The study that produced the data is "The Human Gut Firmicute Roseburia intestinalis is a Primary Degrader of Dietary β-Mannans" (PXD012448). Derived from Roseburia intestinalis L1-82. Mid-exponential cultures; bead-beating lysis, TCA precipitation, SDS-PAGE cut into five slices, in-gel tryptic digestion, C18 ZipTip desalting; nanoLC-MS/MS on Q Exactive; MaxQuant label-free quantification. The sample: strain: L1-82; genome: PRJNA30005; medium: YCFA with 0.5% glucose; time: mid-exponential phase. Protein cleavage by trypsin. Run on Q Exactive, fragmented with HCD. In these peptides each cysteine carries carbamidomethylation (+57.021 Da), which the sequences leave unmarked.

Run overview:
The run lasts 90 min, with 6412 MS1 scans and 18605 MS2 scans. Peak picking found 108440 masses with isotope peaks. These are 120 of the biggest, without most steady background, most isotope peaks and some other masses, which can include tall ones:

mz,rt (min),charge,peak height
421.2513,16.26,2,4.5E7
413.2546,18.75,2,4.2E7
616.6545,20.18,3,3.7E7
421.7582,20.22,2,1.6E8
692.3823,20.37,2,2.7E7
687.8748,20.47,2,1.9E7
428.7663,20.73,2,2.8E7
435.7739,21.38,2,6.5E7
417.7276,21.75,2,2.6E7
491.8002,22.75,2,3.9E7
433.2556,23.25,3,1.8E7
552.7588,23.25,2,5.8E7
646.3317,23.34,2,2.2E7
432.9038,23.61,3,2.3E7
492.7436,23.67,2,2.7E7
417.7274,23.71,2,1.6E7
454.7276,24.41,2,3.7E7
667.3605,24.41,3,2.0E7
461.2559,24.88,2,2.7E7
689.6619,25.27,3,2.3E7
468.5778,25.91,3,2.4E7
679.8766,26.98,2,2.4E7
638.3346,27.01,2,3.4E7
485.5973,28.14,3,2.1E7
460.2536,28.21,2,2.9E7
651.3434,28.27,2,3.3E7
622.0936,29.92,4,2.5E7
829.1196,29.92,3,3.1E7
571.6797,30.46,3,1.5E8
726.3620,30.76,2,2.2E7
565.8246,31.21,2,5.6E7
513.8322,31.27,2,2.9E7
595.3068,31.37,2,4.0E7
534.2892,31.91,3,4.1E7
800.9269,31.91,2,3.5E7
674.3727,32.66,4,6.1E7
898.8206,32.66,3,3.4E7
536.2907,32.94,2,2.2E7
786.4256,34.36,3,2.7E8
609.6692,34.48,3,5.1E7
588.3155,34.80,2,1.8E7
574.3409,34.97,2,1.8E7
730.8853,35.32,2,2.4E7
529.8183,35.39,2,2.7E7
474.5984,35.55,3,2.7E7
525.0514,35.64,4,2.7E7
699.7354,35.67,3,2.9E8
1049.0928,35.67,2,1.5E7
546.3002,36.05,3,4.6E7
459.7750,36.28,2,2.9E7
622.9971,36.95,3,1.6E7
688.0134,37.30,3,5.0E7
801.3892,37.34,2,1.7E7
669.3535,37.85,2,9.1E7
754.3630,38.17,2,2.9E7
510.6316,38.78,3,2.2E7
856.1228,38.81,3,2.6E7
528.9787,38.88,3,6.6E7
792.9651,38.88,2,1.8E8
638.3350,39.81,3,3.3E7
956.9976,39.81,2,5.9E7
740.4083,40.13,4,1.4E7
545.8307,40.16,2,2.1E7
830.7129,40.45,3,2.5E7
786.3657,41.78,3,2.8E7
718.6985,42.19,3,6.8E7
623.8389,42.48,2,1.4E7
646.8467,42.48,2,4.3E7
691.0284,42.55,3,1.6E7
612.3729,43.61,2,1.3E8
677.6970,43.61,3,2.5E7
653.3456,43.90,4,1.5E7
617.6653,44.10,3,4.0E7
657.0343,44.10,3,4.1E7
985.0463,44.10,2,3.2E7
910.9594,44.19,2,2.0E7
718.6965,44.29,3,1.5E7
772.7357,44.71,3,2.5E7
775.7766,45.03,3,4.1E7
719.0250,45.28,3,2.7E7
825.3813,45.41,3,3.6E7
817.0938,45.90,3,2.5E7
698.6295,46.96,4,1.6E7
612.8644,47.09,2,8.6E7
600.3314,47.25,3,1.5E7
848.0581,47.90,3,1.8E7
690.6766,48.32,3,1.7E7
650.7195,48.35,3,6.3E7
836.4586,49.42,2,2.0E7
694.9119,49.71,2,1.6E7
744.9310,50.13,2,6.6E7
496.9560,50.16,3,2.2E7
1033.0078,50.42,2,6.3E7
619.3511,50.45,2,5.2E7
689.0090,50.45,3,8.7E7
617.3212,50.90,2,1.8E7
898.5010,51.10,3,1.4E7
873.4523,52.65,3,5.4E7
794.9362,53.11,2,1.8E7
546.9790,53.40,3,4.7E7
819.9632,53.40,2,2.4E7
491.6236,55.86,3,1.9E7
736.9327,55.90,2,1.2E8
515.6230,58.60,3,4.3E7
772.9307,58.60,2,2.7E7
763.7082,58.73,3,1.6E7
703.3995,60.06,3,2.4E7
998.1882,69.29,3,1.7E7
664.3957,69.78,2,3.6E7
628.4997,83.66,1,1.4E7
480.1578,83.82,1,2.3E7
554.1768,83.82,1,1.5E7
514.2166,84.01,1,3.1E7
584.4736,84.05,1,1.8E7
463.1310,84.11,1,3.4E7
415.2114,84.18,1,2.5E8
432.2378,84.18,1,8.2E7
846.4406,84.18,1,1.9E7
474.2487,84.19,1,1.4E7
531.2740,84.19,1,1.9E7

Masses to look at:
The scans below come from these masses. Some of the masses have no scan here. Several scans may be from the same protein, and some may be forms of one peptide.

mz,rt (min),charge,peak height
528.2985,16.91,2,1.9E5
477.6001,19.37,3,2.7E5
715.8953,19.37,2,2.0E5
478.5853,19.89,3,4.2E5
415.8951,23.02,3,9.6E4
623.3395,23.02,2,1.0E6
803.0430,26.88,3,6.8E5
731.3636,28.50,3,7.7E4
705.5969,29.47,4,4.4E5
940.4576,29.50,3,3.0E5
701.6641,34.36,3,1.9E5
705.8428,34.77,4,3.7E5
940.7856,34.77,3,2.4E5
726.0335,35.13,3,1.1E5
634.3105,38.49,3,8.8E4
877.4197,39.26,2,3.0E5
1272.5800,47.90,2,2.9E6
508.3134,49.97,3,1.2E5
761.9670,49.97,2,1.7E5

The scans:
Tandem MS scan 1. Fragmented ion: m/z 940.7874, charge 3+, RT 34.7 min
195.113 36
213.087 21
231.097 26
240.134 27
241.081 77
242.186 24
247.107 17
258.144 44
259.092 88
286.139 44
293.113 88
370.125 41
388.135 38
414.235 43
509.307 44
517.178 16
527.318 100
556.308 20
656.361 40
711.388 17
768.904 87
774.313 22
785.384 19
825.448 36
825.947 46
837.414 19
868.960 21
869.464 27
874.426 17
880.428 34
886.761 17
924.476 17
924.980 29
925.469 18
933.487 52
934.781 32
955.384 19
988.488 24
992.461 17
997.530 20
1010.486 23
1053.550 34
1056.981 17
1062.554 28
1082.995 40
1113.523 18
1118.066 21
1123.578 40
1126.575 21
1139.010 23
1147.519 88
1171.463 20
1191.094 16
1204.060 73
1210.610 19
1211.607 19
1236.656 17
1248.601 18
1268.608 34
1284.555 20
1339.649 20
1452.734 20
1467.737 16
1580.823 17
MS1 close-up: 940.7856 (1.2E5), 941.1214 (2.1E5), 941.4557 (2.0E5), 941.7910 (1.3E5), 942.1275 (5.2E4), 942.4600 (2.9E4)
Best hit: N(+0.98)GIKIEGLERPVNDISEKEEEEEY
Assignment confidence: 95%
Assigned peaks: y(7) = 955.384 | y(9) = 1171.463 | y(10) = 1284.555 | y(18)^2 = 1082.995 | y(19)^2 = 1147.519 | y(20)^2 = 1204.060 | b(3) = 286.139 | b(4) = 414.235 | b(5) = 527.318 | b(6) = 656.361 | b(10)^2 = 556.308 | b(13)^2 = 711.388 | b(14)^2 = 768.904 | b(15)^2 = 825.448 | b(16)^2 = 868.960 | b(17)^2 = 933.487 | b(18)^2 = 997.530 | b(20)^2 = 1126.575 | b(21)^2 = 1191.094 | y(2)-18 = 293.113 | y(19)-17^2 = 1139.010 | b(5)-18 = 509.307 | b(17)-18^2 = 924.476 | b(20)-17^2 = 1118.066 | a(3) = 258.144 | p-18^3 = 934.781 | internal-EE-28 = 231.097 | internal-EE-18 = 241.081 | internal-IK = 242.186 | internal-EE = 259.092 | internal-EEE-18 = 370.125 | internal-EEE = 388.135 | internal-EEEE = 517.178 | b(15)^2 isotope = 825.947 | b(16)^2 isotope = 869.464 | b(17)-18^2 isotope = 924.980

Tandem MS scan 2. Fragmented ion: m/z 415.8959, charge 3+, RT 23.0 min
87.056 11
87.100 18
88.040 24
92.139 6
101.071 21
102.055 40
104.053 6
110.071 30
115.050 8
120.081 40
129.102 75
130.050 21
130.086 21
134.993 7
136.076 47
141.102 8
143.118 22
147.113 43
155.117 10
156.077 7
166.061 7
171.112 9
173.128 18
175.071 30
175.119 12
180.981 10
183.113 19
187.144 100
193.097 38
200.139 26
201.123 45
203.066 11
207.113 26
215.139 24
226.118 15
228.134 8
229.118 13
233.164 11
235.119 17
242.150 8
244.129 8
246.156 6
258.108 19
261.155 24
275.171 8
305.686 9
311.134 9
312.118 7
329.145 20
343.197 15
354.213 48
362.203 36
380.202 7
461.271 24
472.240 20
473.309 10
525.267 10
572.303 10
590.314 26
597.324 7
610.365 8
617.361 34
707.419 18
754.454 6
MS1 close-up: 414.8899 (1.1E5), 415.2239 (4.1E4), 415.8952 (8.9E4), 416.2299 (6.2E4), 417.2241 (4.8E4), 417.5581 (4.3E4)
Best hit: TIQEALEVTNK
Assignment confidence: 99%
Assigned peaks: y(1) = 147.113 | y(2) = 261.155 | y(3) = 362.203 | y(4) = 461.271 | y(5) = 590.314 | b(2) = 215.139 | b(3) = 343.197 | b(4) = 472.240 | y(1)-18 = 129.102 | y(1)-17 = 130.086 | y(2)-17 = 244.129 | y(5)-18 = 572.303 | b(5)-18 = 525.267 | a(2) = 187.144 | internal-QEA-18 = 311.134 | internal-QEA = 329.145 | immonium N = 87.056 | immonium Q = 101.071 | immonium E = 102.055

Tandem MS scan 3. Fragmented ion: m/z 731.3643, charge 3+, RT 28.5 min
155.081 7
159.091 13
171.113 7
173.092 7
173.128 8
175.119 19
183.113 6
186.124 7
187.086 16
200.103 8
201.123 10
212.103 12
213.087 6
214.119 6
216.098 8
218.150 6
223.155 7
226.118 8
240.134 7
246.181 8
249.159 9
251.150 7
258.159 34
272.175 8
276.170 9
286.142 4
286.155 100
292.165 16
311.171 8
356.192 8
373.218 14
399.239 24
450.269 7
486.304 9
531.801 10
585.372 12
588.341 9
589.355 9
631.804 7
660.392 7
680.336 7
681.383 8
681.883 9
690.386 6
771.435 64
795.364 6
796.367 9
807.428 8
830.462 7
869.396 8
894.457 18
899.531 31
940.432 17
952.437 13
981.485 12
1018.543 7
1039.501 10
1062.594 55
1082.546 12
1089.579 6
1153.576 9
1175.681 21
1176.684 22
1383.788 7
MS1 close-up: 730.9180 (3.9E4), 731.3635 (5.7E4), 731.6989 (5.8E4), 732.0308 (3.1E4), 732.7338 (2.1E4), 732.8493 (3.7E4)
Best hit: FKTFGCGAAVATSSM(+15.99)ATELVK
Assignment confidence: 99%
Assigned peaks: y(2) = 246.181 | y(5) = 589.355 | y(6) = 660.392 | y(7) = 807.428 | y(8) = 894.457 | y(9) = 981.485 | y(10) = 1082.546 | y(11) = 1153.576 | b(2) = 276.170 | b(8) = 869.396 | b(9) = 940.432 | b(10) = 1039.501 | y(8)-64 = 830.462 | y(10)-64 = 1018.543 | y(11)-64 = 1089.579 | b(2)-18 = 258.159
Likely interfering peptide: VWIYKGEVLPTR (2+), giving y(1) = 175.119 | b(2) = 286.155 | y(3) = 373.218 | b(3) = 399.239 | y(4) = 486.304 | y(5) = 585.372 | y(7) = 771.435 | y(8) = 899.531 | y(9) = 1062.594 | y(10) = 1175.681

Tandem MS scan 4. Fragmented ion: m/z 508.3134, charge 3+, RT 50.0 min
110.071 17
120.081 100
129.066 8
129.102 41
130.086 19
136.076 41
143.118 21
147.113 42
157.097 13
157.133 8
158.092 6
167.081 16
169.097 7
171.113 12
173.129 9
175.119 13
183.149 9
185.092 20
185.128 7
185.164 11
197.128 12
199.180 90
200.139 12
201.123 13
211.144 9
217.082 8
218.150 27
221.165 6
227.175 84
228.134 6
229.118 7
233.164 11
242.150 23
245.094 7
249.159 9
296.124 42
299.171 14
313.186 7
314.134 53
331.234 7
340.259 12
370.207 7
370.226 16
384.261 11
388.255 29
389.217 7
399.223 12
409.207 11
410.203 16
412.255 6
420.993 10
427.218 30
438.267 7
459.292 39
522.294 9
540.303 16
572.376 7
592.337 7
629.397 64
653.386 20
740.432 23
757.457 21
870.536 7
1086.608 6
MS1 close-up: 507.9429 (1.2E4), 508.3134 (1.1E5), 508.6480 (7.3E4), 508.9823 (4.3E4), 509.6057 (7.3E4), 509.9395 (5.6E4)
Best hit: IIIPSEIQGIAGLAK
Assignment confidence: 99%
Assigned peaks: y(1) = 147.113 | y(2) = 218.150 | y(3) = 331.234 | y(4) = 388.255 | y(5) = 459.292 | y(6) = 572.376 | y(7) = 629.397 | y(8) = 757.457 | y(9) = 870.536 | y(11) = 1086.608 | y(12)^2 = 592.337 | b(2) = 227.175 | b(3) = 340.259 | b(6) = 653.386 | y(1)-18 = 129.102 | y(1)-17 = 130.086 | y(2)-18 = 200.139 | y(2)-17 = 201.123 | y(8)-17 = 740.432 | a(2) = 199.180 | internal-AG = 129.066 | internal-GI-28 = 143.118 | internal-PS-28 = 157.097 | internal-IA-28 = 157.133 | internal-PS-18 = 167.081 | internal-GI = 171.113 | internal-IP-28 = 183.149 | internal-PS = 185.092 | internal-IA = 185.128 | internal-IP = 211.144 | internal-SE = 217.082 | internal-IQ = 242.150 | internal-PSE-18 = 296.124 | internal-IQG = 299.171 | internal-AGLA = 313.186 | internal-PSE = 314.134 | internal-QGIA = 370.207 | internal-IQGI = 412.255 | internal-IPSE = 427.218

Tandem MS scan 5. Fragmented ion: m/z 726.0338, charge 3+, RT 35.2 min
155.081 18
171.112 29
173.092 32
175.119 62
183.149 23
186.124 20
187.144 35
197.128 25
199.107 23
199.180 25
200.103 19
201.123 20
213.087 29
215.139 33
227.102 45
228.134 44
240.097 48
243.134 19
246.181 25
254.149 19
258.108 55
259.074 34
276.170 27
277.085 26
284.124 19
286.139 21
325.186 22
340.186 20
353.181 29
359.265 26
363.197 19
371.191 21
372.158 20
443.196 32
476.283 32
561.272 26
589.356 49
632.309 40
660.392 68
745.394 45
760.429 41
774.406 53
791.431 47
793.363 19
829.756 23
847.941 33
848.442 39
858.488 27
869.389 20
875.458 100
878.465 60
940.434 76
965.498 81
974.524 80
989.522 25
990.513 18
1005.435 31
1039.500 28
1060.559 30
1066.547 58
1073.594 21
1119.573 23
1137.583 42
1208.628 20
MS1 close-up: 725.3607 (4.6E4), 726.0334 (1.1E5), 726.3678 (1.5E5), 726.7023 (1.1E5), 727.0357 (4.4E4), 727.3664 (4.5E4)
Against scan 3, the neutral mass is about 15.99 Da lighter. Shared peaks include scan 3's b(2), b(8), b(9), b(10), y(2), y(5) and y(6). Moved by the same mass: scan 3's y(7) to 791.431, y(8) to 878.465, y(9) to 965.498, y(10) to 1066.547, y(11) to 1137.583.
Best hit: FKTFGCGAAVATSSMATELVK
Assignment confidence: 99%
Assigned peaks: y(2) = 246.181 | y(3) = 359.265 | y(5) = 589.356 | y(6) = 660.392 | y(7) = 791.431 | y(8) = 878.465 | y(9) = 965.498 | y(10) = 1066.547 | y(11) = 1137.583 | b(2) = 276.170 | b(8) = 869.389 | b(9) = 940.434 | b(10) = 1039.500 | y(7)-17 = 774.406 | y(11)-18 = 1119.573 | internal-GAA = 200.103
Likely interfering peptide: LTGATTSEDEVVVDGNIITSR (3+), giving y(1) = 175.119 | b(2) = 215.139 | y(3) = 363.197 | y(4) = 476.283 | y(7) = 760.429 | y(8) = 875.458 | y(9) = 974.524 | b(10) = 1005.435 | y(10) = 1073.594

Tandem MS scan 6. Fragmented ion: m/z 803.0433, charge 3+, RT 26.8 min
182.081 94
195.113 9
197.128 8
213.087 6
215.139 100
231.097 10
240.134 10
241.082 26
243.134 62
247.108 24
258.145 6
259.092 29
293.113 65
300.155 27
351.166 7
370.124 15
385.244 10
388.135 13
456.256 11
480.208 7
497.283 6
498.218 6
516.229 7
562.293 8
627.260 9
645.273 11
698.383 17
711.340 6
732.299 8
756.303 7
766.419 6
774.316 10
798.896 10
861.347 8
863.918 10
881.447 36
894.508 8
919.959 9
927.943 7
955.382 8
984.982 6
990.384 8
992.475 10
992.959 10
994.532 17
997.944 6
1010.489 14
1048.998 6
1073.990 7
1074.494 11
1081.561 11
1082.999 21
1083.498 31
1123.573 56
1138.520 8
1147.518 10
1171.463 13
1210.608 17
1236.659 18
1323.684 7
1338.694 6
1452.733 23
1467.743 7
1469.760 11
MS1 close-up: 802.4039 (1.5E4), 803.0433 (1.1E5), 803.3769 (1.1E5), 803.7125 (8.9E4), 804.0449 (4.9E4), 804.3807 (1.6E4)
Against scan 1, the neutral mass is about 413.23 Da lighter. The peaks in common include scan 1's y(7), y(9), y(18)^2 and y(19)^2. Shifted by that mass, divided by the ion's charge: scan 1's b(6) to 243.134 (b(2) here), b(14)^2 to 562.293 (b(10)^2 here), b(20)^2 to 919.959 (b(16)^2 here).
Best hit: IEGLERPVNDISEKEEEEEY
Assignment confidence: 99%
Assigned peaks: y(1) = 182.081 | y(7) = 955.382 | y(9) = 1171.463 | y(16)^2 = 997.944 | y(18)^2 = 1082.999 | y(19)^2 = 1147.518 | b(2) = 243.134 | b(3) = 300.155 | b(6) = 698.383 | b(8) = 894.508 | b(10) = 1123.573 | b(10)^2 = 562.293 | b(11) = 1236.659 | b(12) = 1323.684 | b(13) = 1452.733 | b(16)^2 = 919.959 | b(18)^2 = 1048.998 | y(2)-18 = 293.113 | y(18)-18^2 = 1073.990 | y(19)-18^2 = 1138.520 | a(2) = 215.139 | internal-PV = 197.128 | internal-EE-28 = 231.097 | internal-EK-18 = 240.134 | internal-EE-18 = 241.082 | internal-EK = 258.145 | internal-EE = 259.092 | internal-EEE-18 = 370.124 | internal-EEE = 388.135 | internal-GLER = 456.256 | internal-EKEE = 516.229 | y(18)-18^2 isotope = 1074.494 | y(18)^2 isotope = 1083.498

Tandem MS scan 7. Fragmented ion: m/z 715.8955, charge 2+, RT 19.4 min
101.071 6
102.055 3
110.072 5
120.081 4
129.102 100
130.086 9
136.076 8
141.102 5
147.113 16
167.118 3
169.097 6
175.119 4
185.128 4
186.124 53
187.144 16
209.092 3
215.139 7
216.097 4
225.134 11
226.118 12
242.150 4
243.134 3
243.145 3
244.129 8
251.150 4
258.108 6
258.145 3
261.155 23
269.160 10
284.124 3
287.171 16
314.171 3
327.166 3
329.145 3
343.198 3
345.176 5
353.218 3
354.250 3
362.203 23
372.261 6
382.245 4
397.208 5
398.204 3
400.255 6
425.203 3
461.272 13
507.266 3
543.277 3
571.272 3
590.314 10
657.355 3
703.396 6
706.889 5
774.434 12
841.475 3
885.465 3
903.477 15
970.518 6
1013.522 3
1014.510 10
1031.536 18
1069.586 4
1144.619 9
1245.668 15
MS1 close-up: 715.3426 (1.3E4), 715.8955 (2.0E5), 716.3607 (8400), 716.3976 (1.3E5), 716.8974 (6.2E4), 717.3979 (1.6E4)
Relative to scan 2, this peptide measures about 185.11 Da heavier. Recurring here: scan 2's y(1), y(2), y(3), y(4) and y(5). Shifted by that mass: that scan's b(2) to 400.255 (b(4) here), b(4) to 657.355 (b(6) here).
Best hit: GKTIQEALEVTNK
Assignment confidence: 99%
Assigned peaks: y(1) = 147.113 | y(2) = 261.155 | y(3) = 362.203 | y(4) = 461.272 | y(5) = 590.314 | y(6) = 703.396 | y(7) = 774.434 | y(8) = 903.477 | y(9) = 1031.536 | y(10) = 1144.619 | y(11) = 1245.668 | b(2) = 186.124 | b(3) = 287.171 | b(4) = 400.255 | b(6) = 657.355 | b(8) = 841.475 | b(9) = 970.518 | b(10) = 1069.586 | y(1)-18 = 129.102 | y(1)-17 = 130.086 | y(2)-18 = 243.145 | y(2)-17 = 244.129 | y(3)-17 = 345.176 | y(6)-18^2 = 343.198 | y(8)-18 = 885.465 | y(9)-18 = 1013.522 | y(9)-17 = 1014.510 | y(9)-18^2 = 507.266 | b(2)-17 = 169.097 | b(3)-18 = 269.160 | b(4)-18 = 382.245 | a(4) = 372.261 | p-18^2 = 706.889 | internal-AL = 185.128 | internal-TI-28 = 187.144 | internal-TI = 215.139 | internal-TN = 216.097 | internal-IQ = 242.150 | internal-LE = 243.134 | internal-QE = 258.108 | internal-EAL = 314.171 | internal-QEA = 329.145 | immonium Q = 101.071 | immonium E = 102.055

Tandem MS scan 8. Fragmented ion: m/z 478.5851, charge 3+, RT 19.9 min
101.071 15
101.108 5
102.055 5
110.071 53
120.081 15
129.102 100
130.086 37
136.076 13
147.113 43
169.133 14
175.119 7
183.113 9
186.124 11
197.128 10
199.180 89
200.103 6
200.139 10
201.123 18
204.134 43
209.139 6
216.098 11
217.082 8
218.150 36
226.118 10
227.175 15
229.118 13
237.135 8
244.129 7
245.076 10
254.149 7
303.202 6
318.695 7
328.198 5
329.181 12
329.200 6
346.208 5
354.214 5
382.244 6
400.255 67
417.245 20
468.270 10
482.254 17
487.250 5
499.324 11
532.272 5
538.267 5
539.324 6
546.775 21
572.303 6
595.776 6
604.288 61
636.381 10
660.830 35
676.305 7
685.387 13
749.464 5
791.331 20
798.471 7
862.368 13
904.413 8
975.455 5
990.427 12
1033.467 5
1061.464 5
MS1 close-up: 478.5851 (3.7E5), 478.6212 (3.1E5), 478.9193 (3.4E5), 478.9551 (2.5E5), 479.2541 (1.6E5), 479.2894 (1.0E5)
Best hit: not identified
Seems to contain ions of: LDKTNIIHVPVGK (3+), giving y(1) = 147.113 | y(2) = 204.134 | b(2) = 229.118 | y(3) = 303.202 | y(4) = 400.255 | y(5) = 499.324 | b(5) = 572.303 | y(6) = 636.381 | b(6) = 685.387 | y(7) = 749.464 | b(7) = 798.471

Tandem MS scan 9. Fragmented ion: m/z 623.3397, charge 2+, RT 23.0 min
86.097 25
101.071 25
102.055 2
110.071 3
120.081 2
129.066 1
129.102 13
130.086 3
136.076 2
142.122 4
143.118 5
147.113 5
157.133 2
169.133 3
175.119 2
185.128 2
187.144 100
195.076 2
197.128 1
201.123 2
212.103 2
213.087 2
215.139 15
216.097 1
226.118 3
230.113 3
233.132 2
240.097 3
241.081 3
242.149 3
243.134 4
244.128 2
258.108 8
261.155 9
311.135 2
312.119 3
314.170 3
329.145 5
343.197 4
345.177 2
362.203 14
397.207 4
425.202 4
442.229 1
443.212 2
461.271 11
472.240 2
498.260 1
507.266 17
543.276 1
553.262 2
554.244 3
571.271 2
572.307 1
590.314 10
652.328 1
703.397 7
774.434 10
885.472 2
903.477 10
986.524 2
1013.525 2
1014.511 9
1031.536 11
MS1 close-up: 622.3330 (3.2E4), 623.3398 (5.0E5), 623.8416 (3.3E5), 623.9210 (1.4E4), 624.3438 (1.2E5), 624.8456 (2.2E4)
Same neutral mass as scan 2, at another charge and at about the same time. The peaks in common include that scan's b(2), b(3), b(4), y(1), y(2), y(3), y(4) and y(5).
Best hit: TIQEALEVTNK
Assignment confidence: 99%
Assigned peaks: y(1) = 147.113 | y(2) = 261.155 | y(3) = 362.203 | y(4) = 461.271 | y(5) = 590.314 | y(6) = 703.397 | y(7) = 774.434 | y(8) = 903.477 | y(9) = 1031.536 | b(2) = 215.139 | b(3) = 343.197 | b(4) = 472.240 | b(5) = 543.276 | y(1)-18 = 129.102 | y(1)-17 = 130.086 | y(2)-17 = 244.128 | y(3)-17 = 345.177 | y(5)-18 = 572.307 | y(8)-18 = 885.472 | y(9)-18 = 1013.525 | y(9)-17 = 1014.511 | y(9)-18^2 = 507.266 | b(2)-18 = 197.128 | a(2) = 187.144 | internal-AL-28 = 157.133 | internal-AL = 185.128 | internal-VT = 201.123 | internal-TN = 216.097 | internal-QE-28 = 230.113 | internal-QE-18 = 240.097 | internal-IQ = 242.149 | internal-LE = 243.134 | internal-QE = 258.108 | internal-QEA-18 = 311.135 | internal-EAL = 314.170 | internal-QEA = 329.145 | internal-IQEA = 442.229 | internal-EALE = 443.212 | immonium L/I = 86.097 | immonium Q = 101.071 | immonium E = 102.055

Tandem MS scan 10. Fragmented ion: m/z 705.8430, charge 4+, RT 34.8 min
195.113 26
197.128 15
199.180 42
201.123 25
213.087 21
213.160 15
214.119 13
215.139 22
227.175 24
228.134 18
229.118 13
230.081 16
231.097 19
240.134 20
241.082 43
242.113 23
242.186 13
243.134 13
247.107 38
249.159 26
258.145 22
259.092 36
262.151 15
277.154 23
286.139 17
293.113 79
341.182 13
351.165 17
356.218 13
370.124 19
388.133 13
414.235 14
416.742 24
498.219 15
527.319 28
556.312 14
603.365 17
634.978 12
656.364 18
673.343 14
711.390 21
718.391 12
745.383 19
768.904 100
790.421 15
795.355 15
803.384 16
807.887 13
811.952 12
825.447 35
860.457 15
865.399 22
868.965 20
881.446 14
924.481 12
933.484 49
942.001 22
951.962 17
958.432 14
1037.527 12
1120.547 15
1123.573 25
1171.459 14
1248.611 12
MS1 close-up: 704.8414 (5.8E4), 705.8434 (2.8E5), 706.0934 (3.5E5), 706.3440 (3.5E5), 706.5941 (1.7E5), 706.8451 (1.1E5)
The same neutral mass as scan 1, in a different charge state and at about the same time. Shared peaks include that scan's b(6), b(10)^2, b(13)^2, b(14)^2, b(15)^2, b(16)^2, b(17)^2 and y(9).
Best hit: N(+0.98)GIKIEGLERPVNDISEKEEEEEY
Assignment confidence: 85%
Assigned peaks: y(9) = 1171.459 | b(3) = 286.139 | b(4) = 414.235 | b(5) = 527.319 | b(6) = 656.364 | b(10)^2 = 556.312 | b(13)^2 = 711.390 | b(14)^2 = 768.904 | b(15)^2 = 825.447 | b(16)^2 = 868.965 | b(17)^2 = 933.484 | y(2)-18 = 293.113 | b(16)-17^2 = 860.457 | b(17)-18^2 = 924.481 | a(3) = 258.145 | internal-EEE-18 = 370.124 | internal-EEE = 388.133

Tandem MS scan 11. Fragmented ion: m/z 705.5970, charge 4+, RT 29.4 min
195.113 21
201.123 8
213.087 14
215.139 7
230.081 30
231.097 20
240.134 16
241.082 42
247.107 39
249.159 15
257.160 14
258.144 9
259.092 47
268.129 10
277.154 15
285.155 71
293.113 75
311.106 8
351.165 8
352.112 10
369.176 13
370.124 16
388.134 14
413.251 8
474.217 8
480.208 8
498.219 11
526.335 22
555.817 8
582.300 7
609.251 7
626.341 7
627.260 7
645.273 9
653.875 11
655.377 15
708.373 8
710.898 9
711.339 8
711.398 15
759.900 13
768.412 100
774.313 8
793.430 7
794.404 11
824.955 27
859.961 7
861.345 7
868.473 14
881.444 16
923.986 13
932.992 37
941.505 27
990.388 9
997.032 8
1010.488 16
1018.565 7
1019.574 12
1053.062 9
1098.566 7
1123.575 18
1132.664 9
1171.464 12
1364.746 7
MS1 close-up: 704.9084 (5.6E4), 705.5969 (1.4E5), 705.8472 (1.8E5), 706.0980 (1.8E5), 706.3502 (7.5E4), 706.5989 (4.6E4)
Relative to scan 1, the neutral mass is about 0.98 Da lighter. The peaks in common include that scan's y(9). Moved by the same mass, divided by the ion's charge: scan 1's b(3) to 285.155, b(4) to 413.251, b(5) to 526.335, b(6) to 655.377, b(10)^2 to 555.817.
Best hit: NGIKIEGLERPVNDISEKEEEEEY
Assignment confidence: 99%
Assigned peaks: y(9) = 1171.464 | b(3) = 285.155 | b(4) = 413.251 | b(5) = 526.335 | b(6) = 655.377 | b(10)^2 = 555.817 | b(12)^2 = 653.875 | b(13)^2 = 710.898 | b(14)^2 = 768.412 | b(15)^2 = 824.955 | b(16)^2 = 868.473 | b(17)^2 = 932.992 | b(18)^2 = 997.032 | y(2)-18 = 293.113 | b(3)-17 = 268.129 | b(14)-17^2 = 759.900 | b(16)-17^2 = 859.961 | b(17)-18^2 = 923.986 | a(3) = 257.160 | internal-IS = 201.123 | internal-EE-28 = 231.097 | internal-EK-18 = 240.134 | internal-EE-18 = 241.082 | internal-EK = 258.144 | internal-EE = 259.092 | internal-EEE-18 = 370.124 | internal-EEE = 388.134 | internal-SEKE = 474.217 | b(13)^2 isotope = 711.398

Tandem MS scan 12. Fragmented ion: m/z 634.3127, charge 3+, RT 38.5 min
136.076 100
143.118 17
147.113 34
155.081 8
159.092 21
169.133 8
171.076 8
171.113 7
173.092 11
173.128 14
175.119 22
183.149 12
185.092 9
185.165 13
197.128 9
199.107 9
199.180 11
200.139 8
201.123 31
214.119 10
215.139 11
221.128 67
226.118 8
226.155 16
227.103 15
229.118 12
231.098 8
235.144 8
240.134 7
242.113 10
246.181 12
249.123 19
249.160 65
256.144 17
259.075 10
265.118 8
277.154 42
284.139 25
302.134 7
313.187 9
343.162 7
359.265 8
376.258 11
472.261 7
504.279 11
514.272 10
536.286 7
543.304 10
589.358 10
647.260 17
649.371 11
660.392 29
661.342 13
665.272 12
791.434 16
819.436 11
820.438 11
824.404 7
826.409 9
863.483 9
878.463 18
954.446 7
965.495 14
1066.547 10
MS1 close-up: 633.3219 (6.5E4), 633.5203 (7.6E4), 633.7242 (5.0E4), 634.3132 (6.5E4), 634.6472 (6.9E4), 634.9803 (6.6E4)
Against scan 5, this peptide measures about 275.16 Da lighter. The peaks in common include that scan's y(2), y(3), y(5), y(6), y(7), y(8), y(9) and y(10). Shifted by that mass: that scan's b(9) to 665.272 (b(7) here).
Best hit: TFGCGAAVATSSMATELVK
Assignment confidence: 99%
Assigned peaks: y(1) = 147.113 | y(2) = 246.181 | y(3) = 359.265 | y(5) = 589.358 | y(6) = 660.392 | y(7) = 791.434 | y(8) = 878.463 | y(9) = 965.495 | y(10) = 1066.547 | b(2) = 249.123 | b(7) = 665.272 | b(7)-18 = 647.260 | a(2) = 221.128 | internal-ATE = 302.134 | internal-AAVA = 313.187

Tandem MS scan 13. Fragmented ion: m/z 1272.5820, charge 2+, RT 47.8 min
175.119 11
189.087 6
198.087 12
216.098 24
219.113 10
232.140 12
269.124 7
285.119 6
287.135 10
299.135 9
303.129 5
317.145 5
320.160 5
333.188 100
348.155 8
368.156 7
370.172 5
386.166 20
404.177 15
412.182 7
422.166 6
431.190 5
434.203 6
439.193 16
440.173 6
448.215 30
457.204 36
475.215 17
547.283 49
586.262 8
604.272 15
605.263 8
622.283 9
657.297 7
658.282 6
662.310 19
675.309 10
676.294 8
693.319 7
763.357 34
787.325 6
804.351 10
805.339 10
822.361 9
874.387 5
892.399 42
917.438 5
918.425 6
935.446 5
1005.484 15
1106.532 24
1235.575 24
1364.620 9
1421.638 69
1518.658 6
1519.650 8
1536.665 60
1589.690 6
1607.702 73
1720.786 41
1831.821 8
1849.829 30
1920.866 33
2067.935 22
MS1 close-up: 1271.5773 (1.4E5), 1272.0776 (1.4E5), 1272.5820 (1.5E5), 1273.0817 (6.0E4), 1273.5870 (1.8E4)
Best hit: NDLIRTM(+15.99)GECRDVTDQYQTGR
Assignment confidence: 65%
Assigned peaks: y(1) = 175.119 | y(2) = 232.140 | y(3) = 333.188 | b(16) = 1920.866

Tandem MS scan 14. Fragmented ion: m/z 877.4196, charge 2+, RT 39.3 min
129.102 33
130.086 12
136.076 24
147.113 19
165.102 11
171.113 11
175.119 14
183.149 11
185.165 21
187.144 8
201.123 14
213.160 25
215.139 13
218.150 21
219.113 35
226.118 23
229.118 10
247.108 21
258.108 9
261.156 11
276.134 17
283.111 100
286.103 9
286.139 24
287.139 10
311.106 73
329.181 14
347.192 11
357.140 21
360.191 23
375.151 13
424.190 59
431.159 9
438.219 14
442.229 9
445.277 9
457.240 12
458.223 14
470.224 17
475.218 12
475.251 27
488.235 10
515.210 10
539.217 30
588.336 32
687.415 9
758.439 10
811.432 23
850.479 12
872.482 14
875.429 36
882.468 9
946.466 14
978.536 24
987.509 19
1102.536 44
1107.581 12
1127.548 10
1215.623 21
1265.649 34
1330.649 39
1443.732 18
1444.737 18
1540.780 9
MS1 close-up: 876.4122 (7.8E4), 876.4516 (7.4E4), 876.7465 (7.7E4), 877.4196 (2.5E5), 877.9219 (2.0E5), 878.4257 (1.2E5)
Best hit: M(+15.99)YLDIDDNGIIQEAK
Assignment confidence: 99%
Assigned peaks: y(1) = 147.113 | y(2) = 218.150 | y(3) = 347.192 | y(4) = 475.251 | y(5) = 588.336 | y(7) = 758.439 | y(8) = 872.482 | y(9) = 987.509 | y(10) = 1102.536 | y(11) = 1215.623 | y(12) = 1330.649 | y(13) = 1443.732 | b(2) = 311.106 | b(3) = 424.190 | b(4) = 539.217 | y(1)-18 = 129.102 | y(1)-17 = 130.086 | y(2)-17 = 201.123 | y(3)-18 = 329.181 | y(4)-18 = 457.240 | y(4)-17 = 458.223 | b(2)-64 = 247.108 | b(3)-64 = 360.191 | b(4)-64 = 475.218 | a(2) = 283.111 | internal-GI = 171.113 | internal-LD = 229.118 | internal-QE = 258.108 | internal-IQEA = 442.229 | immonium Y = 136.076 | y(13) isotope = 1444.737

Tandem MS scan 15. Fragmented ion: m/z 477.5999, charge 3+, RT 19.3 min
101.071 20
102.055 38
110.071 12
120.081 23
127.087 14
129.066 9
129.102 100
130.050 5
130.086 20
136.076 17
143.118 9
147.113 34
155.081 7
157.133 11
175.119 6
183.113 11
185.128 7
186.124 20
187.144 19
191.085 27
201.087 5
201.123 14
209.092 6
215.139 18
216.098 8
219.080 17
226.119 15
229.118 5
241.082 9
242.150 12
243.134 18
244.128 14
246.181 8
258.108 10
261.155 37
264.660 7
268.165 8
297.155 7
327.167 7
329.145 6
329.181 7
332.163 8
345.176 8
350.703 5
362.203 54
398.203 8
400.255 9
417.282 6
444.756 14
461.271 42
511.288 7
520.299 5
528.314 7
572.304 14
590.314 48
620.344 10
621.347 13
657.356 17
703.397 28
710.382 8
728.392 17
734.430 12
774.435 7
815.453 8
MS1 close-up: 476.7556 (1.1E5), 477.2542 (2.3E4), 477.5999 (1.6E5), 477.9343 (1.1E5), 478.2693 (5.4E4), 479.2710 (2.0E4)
Same neutral mass as scan 7, in a different charge state and at about the same time. The peaks in common include scan 7's b(6), y(1), y(2), y(3), y(4), y(5), y(6) and y(7).
Best hit: GKTIQEALEVTNK
Assignment confidence: 99%
Assigned peaks: y(1) = 147.113 | y(2) = 261.155 | y(3) = 362.203 | y(4) = 461.271 | y(5) = 590.314 | y(6) = 703.397 | y(7) = 774.435 | b(2) = 186.124 | b(4) = 400.255 | b(5) = 528.314 | b(5)^2 = 264.660 | b(6) = 657.356 | b(6)^2 = 329.181 | b(7) = 728.392 | y(1)-18 = 129.102 | y(1)-17 = 130.086 | y(2)-17 = 244.128 | y(3)-17 = 345.176 | y(5)-18 = 572.304 | b(5)-17 = 511.288 | b(7)-18 = 710.382 | internal-AL-28 = 157.133 | internal-VT-18 = 183.113 | internal-AL = 185.128 | internal-TI-28 = 187.144 | internal-EA = 201.087 | internal-VT = 201.123 | internal-TI = 215.139 | internal-TN = 216.098 | internal-EV = 229.118 | internal-IQ = 242.150 | internal-LE = 243.134 | internal-QE = 258.108 | internal-QEA = 329.145 | immonium Q = 101.071 | immonium E = 102.055

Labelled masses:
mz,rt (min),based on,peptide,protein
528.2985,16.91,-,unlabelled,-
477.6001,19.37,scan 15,GKTIQEALEVTNK,nifU
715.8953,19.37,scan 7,GKTIQEALEVTNK,nifU
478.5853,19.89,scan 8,unlabelled,-
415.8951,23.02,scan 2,TIQEALEVTNK,nifU
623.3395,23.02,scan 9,TIQEALEVTNK,nifU
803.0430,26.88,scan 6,IEGLERPVNDISEKEEEEEY,nifU
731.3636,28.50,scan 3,FKTFGCGAAVATSSM(+15.99)ATELVK,nifU
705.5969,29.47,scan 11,NGIKIEGLERPVNDISEKEEEEEY,nifU
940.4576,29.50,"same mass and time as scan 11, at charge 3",NGIKIEGLERPVNDISEKEEEEEY,nifU
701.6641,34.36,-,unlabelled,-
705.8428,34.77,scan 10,N(+0.98)GIKIEGLERPVNDISEKEEEEEY,nifU
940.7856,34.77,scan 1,N(+0.98)GIKIEGLERPVNDISEKEEEEEY,nifU
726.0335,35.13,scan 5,FKTFGCGAAVATSSMATELVK,nifU
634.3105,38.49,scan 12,TFGCGAAVATSSMATELVK,nifU
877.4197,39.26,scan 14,M(+15.99)YLDIDDNGIIQEAK,nifU
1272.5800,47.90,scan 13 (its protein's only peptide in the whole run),NDLIRTM(+15.99)GECRDVTDQYQTGR (uncertain),"ywiE, if the peptide is right (rests on one peptide)"
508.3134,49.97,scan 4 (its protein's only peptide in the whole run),IIIPSEIQGIAGLAK,hflK (rests on one peptide)
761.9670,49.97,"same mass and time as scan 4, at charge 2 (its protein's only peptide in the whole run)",IIIPSEIQGIAGLAK,hflK (rests on one peptide)

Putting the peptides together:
- Scans 1, 2, 3, 5, 6, 7, 9, 10, 11, 12, 14 and 15: 7 peptides of Fe-S iron-sulfur cluster assembly protein, NifU family (nifU, C7GAZ6). These scans cover residues 39-87 and 122-145 of its 145 residues.